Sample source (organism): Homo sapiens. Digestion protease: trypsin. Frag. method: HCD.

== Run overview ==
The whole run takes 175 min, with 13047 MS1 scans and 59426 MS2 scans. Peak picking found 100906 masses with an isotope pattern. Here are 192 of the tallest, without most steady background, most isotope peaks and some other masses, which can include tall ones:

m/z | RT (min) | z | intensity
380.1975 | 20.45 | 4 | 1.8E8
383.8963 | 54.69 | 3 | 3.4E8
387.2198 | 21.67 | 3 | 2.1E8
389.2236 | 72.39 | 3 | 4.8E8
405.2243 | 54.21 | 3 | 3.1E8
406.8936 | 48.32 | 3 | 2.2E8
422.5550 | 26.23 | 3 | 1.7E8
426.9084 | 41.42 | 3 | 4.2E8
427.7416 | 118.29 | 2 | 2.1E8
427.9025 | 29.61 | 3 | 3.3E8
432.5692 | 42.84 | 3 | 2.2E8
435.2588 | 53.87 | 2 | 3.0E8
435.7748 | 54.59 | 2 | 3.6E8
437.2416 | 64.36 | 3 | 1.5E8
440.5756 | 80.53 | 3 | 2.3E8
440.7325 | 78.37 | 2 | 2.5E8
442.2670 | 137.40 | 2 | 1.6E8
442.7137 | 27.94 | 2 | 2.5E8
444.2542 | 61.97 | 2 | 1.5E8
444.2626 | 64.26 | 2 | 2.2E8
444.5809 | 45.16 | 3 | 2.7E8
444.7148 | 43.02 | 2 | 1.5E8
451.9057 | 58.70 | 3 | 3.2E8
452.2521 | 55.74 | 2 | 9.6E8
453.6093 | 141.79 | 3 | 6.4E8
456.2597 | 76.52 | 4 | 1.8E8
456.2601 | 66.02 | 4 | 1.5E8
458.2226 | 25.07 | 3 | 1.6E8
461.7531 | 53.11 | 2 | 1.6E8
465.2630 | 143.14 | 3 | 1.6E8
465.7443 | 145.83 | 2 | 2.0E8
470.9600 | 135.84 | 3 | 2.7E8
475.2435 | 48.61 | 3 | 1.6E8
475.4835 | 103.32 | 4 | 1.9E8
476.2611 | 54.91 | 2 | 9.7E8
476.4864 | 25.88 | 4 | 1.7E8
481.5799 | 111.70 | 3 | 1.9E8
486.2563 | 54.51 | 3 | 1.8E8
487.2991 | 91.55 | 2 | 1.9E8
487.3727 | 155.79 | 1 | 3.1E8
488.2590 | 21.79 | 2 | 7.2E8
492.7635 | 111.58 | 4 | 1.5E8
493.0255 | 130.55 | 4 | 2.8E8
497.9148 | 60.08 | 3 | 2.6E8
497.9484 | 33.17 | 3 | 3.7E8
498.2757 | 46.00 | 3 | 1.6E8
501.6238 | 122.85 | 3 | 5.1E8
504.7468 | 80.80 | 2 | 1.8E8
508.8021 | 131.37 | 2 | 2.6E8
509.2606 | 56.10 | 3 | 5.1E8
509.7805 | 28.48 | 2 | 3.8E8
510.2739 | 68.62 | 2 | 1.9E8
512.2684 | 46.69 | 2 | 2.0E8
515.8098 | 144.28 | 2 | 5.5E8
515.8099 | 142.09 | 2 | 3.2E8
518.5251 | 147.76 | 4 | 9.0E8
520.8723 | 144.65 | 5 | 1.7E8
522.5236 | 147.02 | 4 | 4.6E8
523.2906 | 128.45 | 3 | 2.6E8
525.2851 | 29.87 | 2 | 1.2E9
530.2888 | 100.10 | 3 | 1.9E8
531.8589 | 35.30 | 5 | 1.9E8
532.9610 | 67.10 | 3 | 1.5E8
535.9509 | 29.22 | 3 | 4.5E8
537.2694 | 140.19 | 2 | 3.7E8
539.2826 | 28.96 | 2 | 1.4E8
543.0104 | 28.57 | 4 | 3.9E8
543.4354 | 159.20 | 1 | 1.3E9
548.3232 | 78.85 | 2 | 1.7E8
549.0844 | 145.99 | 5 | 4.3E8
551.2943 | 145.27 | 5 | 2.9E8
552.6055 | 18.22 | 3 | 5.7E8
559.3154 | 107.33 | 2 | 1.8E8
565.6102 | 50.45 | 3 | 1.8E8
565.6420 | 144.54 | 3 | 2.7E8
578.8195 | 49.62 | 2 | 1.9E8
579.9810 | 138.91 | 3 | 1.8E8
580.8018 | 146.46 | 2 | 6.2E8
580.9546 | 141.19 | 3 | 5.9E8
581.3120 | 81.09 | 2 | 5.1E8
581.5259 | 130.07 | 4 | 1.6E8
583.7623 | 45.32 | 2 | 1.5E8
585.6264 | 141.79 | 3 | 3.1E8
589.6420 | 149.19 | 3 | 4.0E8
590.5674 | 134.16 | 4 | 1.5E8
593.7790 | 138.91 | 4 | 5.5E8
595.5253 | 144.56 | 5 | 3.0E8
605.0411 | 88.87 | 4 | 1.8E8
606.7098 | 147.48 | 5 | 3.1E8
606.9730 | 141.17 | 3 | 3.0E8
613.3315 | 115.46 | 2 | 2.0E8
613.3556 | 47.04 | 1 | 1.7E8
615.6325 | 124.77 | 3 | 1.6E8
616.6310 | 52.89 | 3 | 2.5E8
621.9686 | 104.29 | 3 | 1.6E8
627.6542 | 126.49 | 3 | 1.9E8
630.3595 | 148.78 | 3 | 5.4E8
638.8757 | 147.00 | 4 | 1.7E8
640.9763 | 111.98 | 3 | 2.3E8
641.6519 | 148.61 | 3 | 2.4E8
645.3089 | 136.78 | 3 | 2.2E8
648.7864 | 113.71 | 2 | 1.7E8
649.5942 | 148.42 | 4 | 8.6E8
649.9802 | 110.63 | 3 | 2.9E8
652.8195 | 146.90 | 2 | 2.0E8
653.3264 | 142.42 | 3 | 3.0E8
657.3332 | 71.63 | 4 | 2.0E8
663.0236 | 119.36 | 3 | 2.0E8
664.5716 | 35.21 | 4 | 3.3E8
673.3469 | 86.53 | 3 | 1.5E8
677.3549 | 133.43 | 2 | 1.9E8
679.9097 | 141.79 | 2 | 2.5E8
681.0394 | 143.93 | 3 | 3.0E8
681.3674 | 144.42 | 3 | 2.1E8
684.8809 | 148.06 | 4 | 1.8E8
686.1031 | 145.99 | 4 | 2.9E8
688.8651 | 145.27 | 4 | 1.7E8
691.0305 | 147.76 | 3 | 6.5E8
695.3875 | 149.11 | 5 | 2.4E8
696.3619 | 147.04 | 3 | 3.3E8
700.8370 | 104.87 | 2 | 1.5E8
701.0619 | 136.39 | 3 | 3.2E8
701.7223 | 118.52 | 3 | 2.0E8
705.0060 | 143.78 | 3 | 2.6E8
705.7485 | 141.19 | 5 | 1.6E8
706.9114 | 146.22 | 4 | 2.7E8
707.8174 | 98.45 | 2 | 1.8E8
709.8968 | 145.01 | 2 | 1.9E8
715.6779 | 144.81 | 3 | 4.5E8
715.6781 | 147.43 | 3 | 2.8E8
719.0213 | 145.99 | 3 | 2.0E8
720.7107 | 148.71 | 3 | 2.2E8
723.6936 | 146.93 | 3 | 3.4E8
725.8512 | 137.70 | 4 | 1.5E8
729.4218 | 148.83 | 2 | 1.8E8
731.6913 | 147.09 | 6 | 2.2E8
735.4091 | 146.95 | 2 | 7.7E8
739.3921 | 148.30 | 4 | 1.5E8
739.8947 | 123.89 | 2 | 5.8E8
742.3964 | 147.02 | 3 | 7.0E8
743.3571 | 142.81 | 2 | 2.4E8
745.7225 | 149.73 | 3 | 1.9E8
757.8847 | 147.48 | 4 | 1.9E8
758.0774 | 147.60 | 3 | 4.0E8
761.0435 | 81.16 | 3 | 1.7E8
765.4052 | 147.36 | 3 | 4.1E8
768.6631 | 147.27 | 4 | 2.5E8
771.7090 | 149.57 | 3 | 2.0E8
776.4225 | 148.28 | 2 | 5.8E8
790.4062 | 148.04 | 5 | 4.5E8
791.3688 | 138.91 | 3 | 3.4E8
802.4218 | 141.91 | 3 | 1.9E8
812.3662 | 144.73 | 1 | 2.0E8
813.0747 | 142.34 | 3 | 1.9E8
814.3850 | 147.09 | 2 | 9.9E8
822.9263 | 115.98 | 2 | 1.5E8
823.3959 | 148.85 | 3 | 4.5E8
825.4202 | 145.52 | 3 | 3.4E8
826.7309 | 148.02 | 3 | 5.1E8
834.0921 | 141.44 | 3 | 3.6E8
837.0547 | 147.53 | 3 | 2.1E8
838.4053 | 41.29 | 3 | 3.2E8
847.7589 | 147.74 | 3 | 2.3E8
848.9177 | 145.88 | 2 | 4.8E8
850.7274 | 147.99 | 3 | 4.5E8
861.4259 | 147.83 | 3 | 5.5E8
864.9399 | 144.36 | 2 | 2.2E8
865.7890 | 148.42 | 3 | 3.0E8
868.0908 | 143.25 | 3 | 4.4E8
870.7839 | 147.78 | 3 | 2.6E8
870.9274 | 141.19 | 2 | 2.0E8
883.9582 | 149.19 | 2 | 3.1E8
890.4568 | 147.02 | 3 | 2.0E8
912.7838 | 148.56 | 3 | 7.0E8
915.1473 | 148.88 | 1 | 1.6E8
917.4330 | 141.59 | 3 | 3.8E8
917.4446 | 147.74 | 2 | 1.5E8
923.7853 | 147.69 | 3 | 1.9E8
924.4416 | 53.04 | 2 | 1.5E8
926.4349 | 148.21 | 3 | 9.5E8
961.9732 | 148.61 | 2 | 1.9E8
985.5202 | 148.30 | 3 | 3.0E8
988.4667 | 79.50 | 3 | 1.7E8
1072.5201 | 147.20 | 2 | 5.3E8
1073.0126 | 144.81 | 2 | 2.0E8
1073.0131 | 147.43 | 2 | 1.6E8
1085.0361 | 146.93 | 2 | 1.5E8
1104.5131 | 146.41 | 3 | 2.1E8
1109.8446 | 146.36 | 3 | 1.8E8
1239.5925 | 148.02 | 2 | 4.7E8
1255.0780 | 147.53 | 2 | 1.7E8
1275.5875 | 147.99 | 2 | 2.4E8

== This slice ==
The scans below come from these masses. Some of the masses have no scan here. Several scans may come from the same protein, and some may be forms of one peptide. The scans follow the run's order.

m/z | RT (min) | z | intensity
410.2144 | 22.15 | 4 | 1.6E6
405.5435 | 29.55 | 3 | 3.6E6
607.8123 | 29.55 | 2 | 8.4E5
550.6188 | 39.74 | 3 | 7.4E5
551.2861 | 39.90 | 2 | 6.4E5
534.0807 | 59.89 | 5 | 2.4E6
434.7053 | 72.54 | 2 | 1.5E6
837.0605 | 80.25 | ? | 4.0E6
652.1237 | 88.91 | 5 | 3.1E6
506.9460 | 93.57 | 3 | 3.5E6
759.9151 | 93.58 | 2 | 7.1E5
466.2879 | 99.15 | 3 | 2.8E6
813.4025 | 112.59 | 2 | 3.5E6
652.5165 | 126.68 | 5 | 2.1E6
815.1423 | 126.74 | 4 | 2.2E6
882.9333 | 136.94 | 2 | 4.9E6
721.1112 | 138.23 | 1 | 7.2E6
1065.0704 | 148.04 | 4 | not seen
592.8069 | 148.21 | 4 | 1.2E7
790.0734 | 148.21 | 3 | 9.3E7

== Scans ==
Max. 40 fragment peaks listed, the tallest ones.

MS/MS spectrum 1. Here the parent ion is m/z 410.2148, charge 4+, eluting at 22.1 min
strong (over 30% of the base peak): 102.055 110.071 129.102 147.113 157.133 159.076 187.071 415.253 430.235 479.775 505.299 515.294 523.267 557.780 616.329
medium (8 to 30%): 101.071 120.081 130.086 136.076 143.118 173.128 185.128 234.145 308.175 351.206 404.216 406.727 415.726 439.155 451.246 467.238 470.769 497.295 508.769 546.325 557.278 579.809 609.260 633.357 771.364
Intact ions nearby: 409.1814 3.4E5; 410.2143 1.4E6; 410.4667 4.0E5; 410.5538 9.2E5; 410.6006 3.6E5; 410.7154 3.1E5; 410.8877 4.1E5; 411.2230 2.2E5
Suggested sequence: GIHDADAEARVEARK (90%)
From: CLIP-associating protein 2 (CLASP2, O75122)
Explained peaks: 102.06 immonium E; 110.07 immonium H; 129.10 y1-H2O; 130.09 y1-NH3; 143.12 a2; 147.11 y1; 308.18 b3; 415.25 y7++; 439.16 HDAD internal; 470.77 y8-H2O++; 479.78 y8++; 515.29 y9++; 609.26 b6

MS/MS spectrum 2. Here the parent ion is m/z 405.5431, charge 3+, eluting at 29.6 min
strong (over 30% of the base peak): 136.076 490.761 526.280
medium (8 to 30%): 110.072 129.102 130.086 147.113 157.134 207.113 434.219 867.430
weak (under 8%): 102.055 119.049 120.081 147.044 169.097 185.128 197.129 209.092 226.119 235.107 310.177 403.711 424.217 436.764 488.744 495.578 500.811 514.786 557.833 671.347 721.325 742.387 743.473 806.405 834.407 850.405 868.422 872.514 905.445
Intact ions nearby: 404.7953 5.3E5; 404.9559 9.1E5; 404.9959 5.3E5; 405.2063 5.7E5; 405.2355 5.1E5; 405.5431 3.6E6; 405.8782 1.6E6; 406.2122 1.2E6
Suggested sequence: YALGERQSYK (99%)
From: Leukotriene A-4 hydrolase (LTA4H, P09960)
Explained peaks: 102.06 immonium E; 129.10 y1-H2O; 130.09 y1-NH3; 136.08 immonium Y; 147.11 y1; 157.13 AL-CO internal; 185.13 AL internal; 207.11 a2; 235.11 b2; 310.18 y2; 434.22 y7++; 490.76 y8++; 526.28 y9++; 850.41 y7-NH3; 867.43 y7; 905.45 b8

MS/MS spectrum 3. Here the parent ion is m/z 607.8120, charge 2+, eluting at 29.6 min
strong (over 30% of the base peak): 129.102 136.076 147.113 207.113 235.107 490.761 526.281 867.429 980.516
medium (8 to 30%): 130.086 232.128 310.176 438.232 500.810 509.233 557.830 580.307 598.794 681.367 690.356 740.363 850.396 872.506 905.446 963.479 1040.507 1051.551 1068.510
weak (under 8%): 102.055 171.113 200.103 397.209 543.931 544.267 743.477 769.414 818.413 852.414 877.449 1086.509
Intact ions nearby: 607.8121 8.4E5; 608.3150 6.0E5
Same neutral mass as scan 2, at another charge and at about the same time. Recurring here: that scan's b2, b8, y1, y2, y7, y8++ and y9++.
Suggested sequence: YALGERQSYK (99%)
From: Leukotriene A-4 hydrolase (LTA4H, P09960)
Explained peaks: 102.06 immonium E; 129.10 y1-H2O; 130.09 y1-NH3; 136.08 immonium Y; 147.11 y1; 171.11 LG internal; 207.11 a2; 235.11 b2; 310.18 y2; 397.21 y3; 490.76 y8++; 526.28 y9++; 681.37 y5; 690.36 b6; 818.41 b7; 850.40 y7-NH3; 867.43 y7; 877.45 a8; 905.45 b8; 980.52 y8; 1051.55 y9; 1068.51 b9

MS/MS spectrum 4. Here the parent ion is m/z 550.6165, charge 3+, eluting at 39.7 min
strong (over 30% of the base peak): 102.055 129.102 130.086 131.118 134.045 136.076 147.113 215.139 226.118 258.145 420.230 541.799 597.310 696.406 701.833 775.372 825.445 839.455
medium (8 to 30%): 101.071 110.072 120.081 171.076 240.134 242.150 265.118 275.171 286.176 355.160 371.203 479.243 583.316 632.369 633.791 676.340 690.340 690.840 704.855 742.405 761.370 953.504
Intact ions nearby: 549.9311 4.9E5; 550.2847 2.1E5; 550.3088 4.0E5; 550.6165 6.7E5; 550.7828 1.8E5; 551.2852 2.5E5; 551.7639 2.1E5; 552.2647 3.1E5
Suggested sequence: LQGGTPQEPPNPRMK (90%)
From: Kinesin light chain 2 (KLC2, Q9H0B6)
Explained peaks: 101.07 immonium Q; 102.06 immonium E; 129.10 y1-H2O; 130.09 y1-NH3; 147.11 y1; 242.15 b2; 355.16 PQE internal; 420.23 y7++; 597.31 y10++; 676.34 y12++; 704.86 y13++; 742.41 y6; 839.46 y7

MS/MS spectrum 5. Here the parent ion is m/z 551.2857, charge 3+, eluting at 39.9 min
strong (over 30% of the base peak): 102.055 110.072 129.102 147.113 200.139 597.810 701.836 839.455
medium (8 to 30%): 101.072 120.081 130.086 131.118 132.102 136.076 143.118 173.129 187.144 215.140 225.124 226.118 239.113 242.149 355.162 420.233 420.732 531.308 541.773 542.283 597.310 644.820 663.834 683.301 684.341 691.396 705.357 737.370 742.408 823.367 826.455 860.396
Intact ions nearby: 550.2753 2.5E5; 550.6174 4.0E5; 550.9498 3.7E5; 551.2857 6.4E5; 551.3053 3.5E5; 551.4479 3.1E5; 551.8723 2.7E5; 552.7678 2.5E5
Suggested sequence: LQGGTPQEPPNPRMK as its M+2 isotope (90%)
From: Kinesin light chain 2 (KLC2, Q9H0B6)
Explained peaks: 101.07 immonium Q; 102.06 immonium E; 129.10 y1-H2O; 130.09 y1-NH3; 147.11 y1; 225.12 b2-NH3; 242.15 b2; 355.16 PQE internal; 420.23 y7++; 420.73 y7++ M+1; 531.31 y4; 597.31 y10++; 597.81 y10++ M+1; 742.41 y6; 839.46 y7

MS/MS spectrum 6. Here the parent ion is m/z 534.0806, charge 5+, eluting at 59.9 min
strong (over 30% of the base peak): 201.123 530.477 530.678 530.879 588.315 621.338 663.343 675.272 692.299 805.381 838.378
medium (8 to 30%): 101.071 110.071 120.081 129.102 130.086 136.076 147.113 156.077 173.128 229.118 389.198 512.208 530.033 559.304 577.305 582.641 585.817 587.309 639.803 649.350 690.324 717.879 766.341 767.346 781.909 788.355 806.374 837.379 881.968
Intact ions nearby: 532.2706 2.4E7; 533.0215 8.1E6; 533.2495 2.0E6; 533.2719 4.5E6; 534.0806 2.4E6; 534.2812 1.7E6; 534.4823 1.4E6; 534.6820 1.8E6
Suggested sequence: QERDYLVSLQHQRQEQRPVEK (90%)
From: TRAF2 and NCK-interacting protein kinase (TNIK, Q9UKE5)
Explained peaks: 101.07 a1; 110.07 immonium H; 129.10 y1-H2O; 130.09 y1-NH3; 136.08 immonium Y; 147.11 y1; 173.13 SL-CO internal; 201.12 SL internal; 229.12 VE internal; 512.21 b4-NH3; 530.48 prec-H2O^5; 530.68 prec-NH3^5; 530.88 prec-NH3^5 M+1; 559.30 y13+++; 588.32 y14+++; 621.34 y15+++; 649.35 y10++; 675.27 b5-NH3; 692.30 b5; 717.88 y11++; 781.91 y12++; 788.36 b6-NH3; 805.38 b6; 881.97 y14++

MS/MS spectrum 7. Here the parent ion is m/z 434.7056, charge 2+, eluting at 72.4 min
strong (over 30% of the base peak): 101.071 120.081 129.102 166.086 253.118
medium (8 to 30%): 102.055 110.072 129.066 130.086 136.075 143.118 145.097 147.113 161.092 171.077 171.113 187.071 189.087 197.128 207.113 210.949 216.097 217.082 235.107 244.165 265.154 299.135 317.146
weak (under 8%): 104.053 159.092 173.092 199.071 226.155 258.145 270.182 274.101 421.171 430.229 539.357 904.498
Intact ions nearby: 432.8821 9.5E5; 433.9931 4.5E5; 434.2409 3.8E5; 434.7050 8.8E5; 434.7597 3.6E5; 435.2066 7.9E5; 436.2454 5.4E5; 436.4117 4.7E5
Suggested sequence: TSQIGESF (99%)
From: Alpha-internexin (INA, Q16352)
Explained peaks: 101.07 immonium Q; 102.06 immonium E; 120.08 immonium F; 143.12 IG-CO internal; 161.09 a2; 166.09 y1; 171.08 b2-H2O; 171.11 IG internal; 187.07 GE internal; 189.09 b2; 199.07 ES-H2O internal; 216.10 SQ internal; 217.08 ES internal; 235.11 y2-H2O; 253.12 y2; 274.10 GES internal; 299.14 b3-H2O; 317.15 b3; 421.17 y4-H2O; 430.23 b4

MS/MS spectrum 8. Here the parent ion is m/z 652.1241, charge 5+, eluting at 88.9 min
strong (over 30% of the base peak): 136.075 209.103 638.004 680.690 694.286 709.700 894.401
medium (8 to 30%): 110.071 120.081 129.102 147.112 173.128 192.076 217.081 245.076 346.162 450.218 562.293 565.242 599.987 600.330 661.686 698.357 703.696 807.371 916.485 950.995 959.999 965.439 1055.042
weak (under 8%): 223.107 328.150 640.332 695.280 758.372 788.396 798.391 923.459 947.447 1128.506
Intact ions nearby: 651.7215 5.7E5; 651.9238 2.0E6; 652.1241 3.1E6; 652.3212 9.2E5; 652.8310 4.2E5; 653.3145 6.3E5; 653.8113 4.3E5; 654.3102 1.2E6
Suggested sequence: AHHAAGQSVRSGRLGAGALNAGSYASLEDTSDK as its M+2 isotope (85%)
From: CLIP-associating protein 2 (CLASP2, O75122)
Explained peaks: 110.07 immonium H; 129.10 y1-H2O; 136.08 immonium Y; 147.11 y1; 209.10 b2; 217.08 DT internal; 245.08 ED internal; 328.15 b3-H2O; 346.16 b3; 450.22 y4; 562.29 b18+++; 565.24 y5; 599.99 b19+++; 638.00 b20+++; 661.69 b21+++; 680.69 b22+++; 694.29 y6; 709.70 b23+++; 807.37 y7; 894.40 y8; 965.44 y9; 1055.04 b23-H2O++; 1128.51 y10

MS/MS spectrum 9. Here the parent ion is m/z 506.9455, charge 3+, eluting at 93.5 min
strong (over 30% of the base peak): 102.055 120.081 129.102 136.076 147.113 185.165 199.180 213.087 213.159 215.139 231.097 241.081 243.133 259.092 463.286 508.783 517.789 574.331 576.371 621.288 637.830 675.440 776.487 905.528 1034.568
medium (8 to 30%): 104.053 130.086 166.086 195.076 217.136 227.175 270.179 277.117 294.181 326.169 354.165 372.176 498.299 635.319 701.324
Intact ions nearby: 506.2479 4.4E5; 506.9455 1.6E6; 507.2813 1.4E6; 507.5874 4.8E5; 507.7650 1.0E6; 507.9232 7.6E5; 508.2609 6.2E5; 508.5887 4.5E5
Suggested sequence: EEILEETVISTKK (99%)
From: Alpha-internexin (INA, Q16352)
Explained peaks: 102.06 a1; 129.10 y1-H2O; 130.09 y1-NH3; 147.11 y1; 185.17 VI-CO internal; 199.18 IL-CO internal; 213.16 VI internal; 215.14 EI-CO internal; 227.18 IL internal; 231.10 a2; 241.08 b2-H2O; 243.13 EI internal; 259.09 b2; 354.17 b3-H2O; 372.18 b3; 463.29 y4; 508.78 y9-H2O++; 517.79 y9++; 574.33 y10++; 576.37 y5; 675.44 y6; 776.49 y7; 905.53 y8; 1034.57 y9

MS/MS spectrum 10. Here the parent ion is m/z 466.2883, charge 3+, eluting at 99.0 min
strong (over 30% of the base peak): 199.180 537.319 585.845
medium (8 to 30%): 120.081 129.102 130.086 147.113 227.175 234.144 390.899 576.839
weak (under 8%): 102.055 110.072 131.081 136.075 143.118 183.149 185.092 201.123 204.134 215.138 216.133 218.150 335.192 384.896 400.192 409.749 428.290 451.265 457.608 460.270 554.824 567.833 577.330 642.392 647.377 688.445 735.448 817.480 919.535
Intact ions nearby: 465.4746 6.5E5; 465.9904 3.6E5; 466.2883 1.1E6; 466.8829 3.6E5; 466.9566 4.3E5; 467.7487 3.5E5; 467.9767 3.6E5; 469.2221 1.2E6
Suggested sequence: LLPPRILSATTSK (99%)
From: Alpha-internexin (INA, Q16352)
Explained peaks: 129.10 y1-H2O; 130.09 y1-NH3; 147.11 y1; 199.18 a2; 201.12 LS internal; 216.13 y2-H2O; 227.18 b2; 234.14 y2; 335.19 y3; 390.90 y11+++; 537.32 y10++; 576.84 y11-H2O++; 577.33 y11-NH3++; 585.85 y11++; 642.39 y12++

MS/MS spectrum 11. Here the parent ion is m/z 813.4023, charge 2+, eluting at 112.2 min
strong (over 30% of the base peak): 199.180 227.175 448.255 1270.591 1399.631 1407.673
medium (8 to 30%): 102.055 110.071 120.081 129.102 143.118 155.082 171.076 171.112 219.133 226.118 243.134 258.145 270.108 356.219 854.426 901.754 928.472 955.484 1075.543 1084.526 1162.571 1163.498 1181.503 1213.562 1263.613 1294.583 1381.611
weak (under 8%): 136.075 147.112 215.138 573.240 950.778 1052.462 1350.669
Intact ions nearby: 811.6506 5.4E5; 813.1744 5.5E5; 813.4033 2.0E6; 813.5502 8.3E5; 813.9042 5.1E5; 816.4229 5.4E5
Suggested sequence: LLEGEETRFSTSGLS (99%)
From: Alpha-internexin (INA, Q16352)
Explained peaks: 102.06 immonium E; 120.08 immonium F; 143.12 GL-CO internal; 171.11 GL internal; 199.18 a2; 215.14 LE-CO internal; 219.13 y2; 227.18 b2; 243.13 LE internal; 258.15 y3-H2O; 356.22 b3; 928.47 b8; 955.48 y9; 1075.54 b9; 1084.53 y10; 1162.57 b10; 1213.56 y11; 1263.61 b11; 1270.59 y12; 1381.61 y13-H2O; 1399.63 y13; 1407.67 b13

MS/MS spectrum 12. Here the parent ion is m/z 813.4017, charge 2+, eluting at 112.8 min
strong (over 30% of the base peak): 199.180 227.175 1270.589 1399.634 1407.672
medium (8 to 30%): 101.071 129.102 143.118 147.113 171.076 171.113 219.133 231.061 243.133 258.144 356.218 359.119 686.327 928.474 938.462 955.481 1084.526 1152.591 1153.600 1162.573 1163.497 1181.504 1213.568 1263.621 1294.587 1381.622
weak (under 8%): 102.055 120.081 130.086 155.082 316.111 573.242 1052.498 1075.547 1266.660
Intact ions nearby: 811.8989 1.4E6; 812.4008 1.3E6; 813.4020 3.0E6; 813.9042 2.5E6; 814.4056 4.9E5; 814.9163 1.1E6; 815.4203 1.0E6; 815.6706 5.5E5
Same precursor as scan 11. The peaks in common include scan 11's b11, b13, y2, y9, y10, y11, y12 and y13.
Suggested sequence: LLEGEETRFSTSGLS (99%)
From: Alpha-internexin (INA, Q16352)
Explained peaks: 102.06 immonium E; 120.08 immonium F; 143.12 GL-CO internal; 171.11 GL internal; 199.18 a2; 219.13 y2; 227.18 b2; 243.13 LE internal; 258.14 y3-H2O; 356.22 b3; 928.47 b8; 938.46 y9-NH3; 955.48 y9; 1075.55 b9; 1084.53 y10; 1162.57 b10; 1213.57 y11; 1263.62 b11; 1270.59 y12; 1381.62 y13-H2O; 1399.63 y13; 1407.67 b13

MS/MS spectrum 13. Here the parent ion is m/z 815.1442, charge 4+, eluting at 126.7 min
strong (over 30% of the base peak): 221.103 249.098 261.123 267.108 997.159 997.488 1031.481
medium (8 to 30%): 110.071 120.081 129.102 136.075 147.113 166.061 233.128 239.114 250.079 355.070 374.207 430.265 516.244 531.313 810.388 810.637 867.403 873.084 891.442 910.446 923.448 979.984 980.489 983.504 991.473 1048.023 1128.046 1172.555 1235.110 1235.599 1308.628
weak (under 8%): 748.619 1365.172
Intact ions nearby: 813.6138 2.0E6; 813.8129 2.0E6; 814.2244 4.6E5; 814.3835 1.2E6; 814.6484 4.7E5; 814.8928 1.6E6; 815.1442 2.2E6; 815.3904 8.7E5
Suggested sequence: EHPYLFSQC[+57.0215]QAIHC[+57.0215]RAILPC[+57.0215]QDTPSVK as its M+2 isotope (90%)
From: Leukotriene A-4 hydrolase (LTA4H, P09960)
Explained peaks: 110.07 immonium H; 120.08 immonium F; 129.10 y1-H2O; 136.08 immonium Y; 147.11 y1; 233.13 PY-CO internal; 239.11 a2; 249.10 b2-H2O; 261.12 PY internal; 267.11 b2; 374.21 PYL internal; 430.27 y4; 516.24 y9++; 531.31 y5; 810.39 prec-NH3++++; 810.64 prec-NH3++++ M+1; 891.44 y15++; 910.45 y23+++; 983.50 y17++; 997.16 y25+++; 997.49 y25+++ M+1; 1031.48 y9; 1308.63 y22++; 1365.17 y23++

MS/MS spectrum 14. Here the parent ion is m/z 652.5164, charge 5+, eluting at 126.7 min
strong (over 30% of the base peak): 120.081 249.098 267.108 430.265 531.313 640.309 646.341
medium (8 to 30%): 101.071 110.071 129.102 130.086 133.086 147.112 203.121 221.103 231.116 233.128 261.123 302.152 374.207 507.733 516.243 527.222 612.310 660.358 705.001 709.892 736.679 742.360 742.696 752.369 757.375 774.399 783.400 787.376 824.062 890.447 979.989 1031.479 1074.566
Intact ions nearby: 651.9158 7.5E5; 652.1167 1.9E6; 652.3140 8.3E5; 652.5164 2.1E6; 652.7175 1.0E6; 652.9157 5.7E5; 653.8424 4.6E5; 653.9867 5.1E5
Suggested sequence: EHPYLFSQC[+57.0215]QAIHC[+57.0215]RAILPC[+57.0215]QDTPSVK as its M+3 isotope (90%)
From: Leukotriene A-4 hydrolase (LTA4H, P09960)
Explained peaks: 101.07 immonium Q; 110.07 immonium H; 120.08 immonium F; 129.10 y1-H2O; 130.09 y1-NH3; 147.11 y1; 233.13 PY-CO internal; 249.10 b2-H2O; 261.12 PY internal; 267.11 b2; 374.21 PYL internal; 430.27 y4; 507.73 y9-NH3++; 516.24 y9++; 527.22 b4; 531.31 y5; 612.31 a5; 640.31 b5; 646.34 y6; 742.36 b18+++; 742.70 b18+++ M+1; 757.38 y7-NH3; 774.40 y7; 787.38 b6; 1031.48 y9

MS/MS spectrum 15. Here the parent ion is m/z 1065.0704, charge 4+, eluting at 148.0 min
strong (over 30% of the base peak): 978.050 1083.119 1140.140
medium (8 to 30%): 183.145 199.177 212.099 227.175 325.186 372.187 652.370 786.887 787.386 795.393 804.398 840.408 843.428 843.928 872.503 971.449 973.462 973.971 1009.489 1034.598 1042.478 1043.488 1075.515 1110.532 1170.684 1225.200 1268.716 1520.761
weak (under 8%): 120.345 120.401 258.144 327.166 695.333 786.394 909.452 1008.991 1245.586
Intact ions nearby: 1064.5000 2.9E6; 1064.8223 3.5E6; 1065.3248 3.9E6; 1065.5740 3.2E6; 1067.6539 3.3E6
Suggested sequence: LLEGEETRFSTSGLSISGLNPLPNPSYLLPPRILSATTSK as its M+1 isotope (85%)
From: Alpha-internexin (INA, Q16352)
Explained peaks: 227.18 b2; 258.14 SGL internal; 325.19 LNP internal; 372.19 SGLN internal; 652.37 y18+++; 695.33 b13-H2O++; 795.39 b15-H2O++; 804.40 b15++; 872.50 y16++; 978.05 y18++; 1034.60 y19++; 1083.12 y20++; 1140.14 y21++; 1170.68 y11; 1225.20 y23++; 1268.72 y24++; 1520.76 b14

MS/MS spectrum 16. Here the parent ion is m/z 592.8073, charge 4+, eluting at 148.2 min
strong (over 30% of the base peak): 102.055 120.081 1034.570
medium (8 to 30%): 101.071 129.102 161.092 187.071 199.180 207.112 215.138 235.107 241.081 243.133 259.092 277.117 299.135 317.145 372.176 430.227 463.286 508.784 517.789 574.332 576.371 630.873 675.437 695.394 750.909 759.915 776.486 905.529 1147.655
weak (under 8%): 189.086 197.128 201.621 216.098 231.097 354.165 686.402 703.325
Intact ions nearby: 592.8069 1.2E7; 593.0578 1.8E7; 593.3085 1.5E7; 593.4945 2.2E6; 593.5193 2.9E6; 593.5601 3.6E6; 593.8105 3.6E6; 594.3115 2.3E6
Against scan 9, the neutral mass is about 849.39 Da heavier. Shared peaks include scan 9's y4, y5, y6, y7, y8, y9, y9++ and y10++.
Suggested sequence: TSQIGESFEEILEETVISTKK (99%)
From: Alpha-internexin (INA, Q16352)
Explained peaks: 101.07 immonium Q; 102.06 immonium E; 120.08 immonium F; 129.10 y1-H2O; 161.09 a2; 187.07 GE internal; 189.09 b2; 207.11 SF-CO internal; 215.14 EI-CO internal; 216.10 SQ internal; 231.10 ET internal; 235.11 SF internal; 241.08 EE-H2O internal; 243.13 EI internal; 259.09 EE internal; 277.12 FE internal; 299.14 b3-H2O; 317.15 b3; 354.17 EEI-H2O internal; 372.18 EEI internal; 430.23 b4; 463.29 y4; 508.78 y9-H2O++; 517.79 y9++; 574.33 y10++; 576.37 y5; 630.87 y11++; 675.44 y6; 695.39 y12++; 703.33 b7; 750.91 y13-H2O++; 759.92 y13++; 776.49 y7; 905.53 y8; 1034.57 y9; 1147.66 y10

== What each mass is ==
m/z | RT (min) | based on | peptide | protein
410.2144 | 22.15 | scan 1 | GIHDADAEARVEARK | CLASP2
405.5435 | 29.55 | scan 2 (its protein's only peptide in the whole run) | YALGERQSYK | LTA4H (rests on one peptide)
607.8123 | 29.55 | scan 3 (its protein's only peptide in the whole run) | YALGERQSYK | LTA4H (rests on one peptide)
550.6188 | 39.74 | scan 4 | LQGGTPQEPPNPRMK | KLC2
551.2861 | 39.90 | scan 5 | LQGGTPQEPPNPRMK as its M+2 isotope | KLC2
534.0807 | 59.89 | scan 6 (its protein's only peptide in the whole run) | QERDYLVSLQHQRQEQRPVEK | TNIK (rests on one peptide)
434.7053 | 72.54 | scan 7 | TSQIGESF | INA
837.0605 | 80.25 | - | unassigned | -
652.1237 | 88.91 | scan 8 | AHHAAGQSVRSGRLGAGALNAGSYASLEDTSDK as its M+2 isotope | CLASP2
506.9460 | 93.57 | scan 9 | EEILEETVISTKK | INA
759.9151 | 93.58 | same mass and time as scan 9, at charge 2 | EEILEETVISTKK | INA
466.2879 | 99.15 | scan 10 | LLPPRILSATTSK | INA
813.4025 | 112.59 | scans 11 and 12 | LLEGEETRFSTSGLS | INA
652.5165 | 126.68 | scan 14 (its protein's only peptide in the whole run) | EHPYLFSQC[+57.0215]QAIHC[+57.0215]RAILPC[+57.0215]QDTPSVK as its M+3 isotope | LTA4H (rests on one peptide)
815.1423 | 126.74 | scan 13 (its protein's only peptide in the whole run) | EHPYLFSQC[+57.0215]QAIHC[+57.0215]RAILPC[+57.0215]QDTPSVK as its M+2 isotope | LTA4H (rests on one peptide)
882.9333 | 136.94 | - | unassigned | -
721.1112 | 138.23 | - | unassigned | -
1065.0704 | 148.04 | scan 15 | LLEGEETRFSTSGLSISGLNPLPNPSYLLPPRILSATTSK as its M+1 isotope | INA
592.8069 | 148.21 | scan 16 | TSQIGESFEEILEETVISTKK | INA
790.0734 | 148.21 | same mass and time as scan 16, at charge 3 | TSQIGESFEEILEETVISTKK | INA

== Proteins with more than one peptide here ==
- Scans 1 and 8: 2 peptides of CLIP-associating protein 2 (CLASP2, O75122). These scans cover residues 262-276 and 382-414 of its 1294 residues.
- Scans 2, 3, 13 and 14: 2 peptides of Leukotriene A-4 hydrolase (LTA4H, P09960). These scans cover residues 74-83 and 128-154 of its 611 residues.
- Scans 7, 9, 10, 11, 12, 15 and 16: 6 peptides of Alpha-internexin (INA, Q16352). These scans cover residues 399-438 and 463-483 of its 499 residues.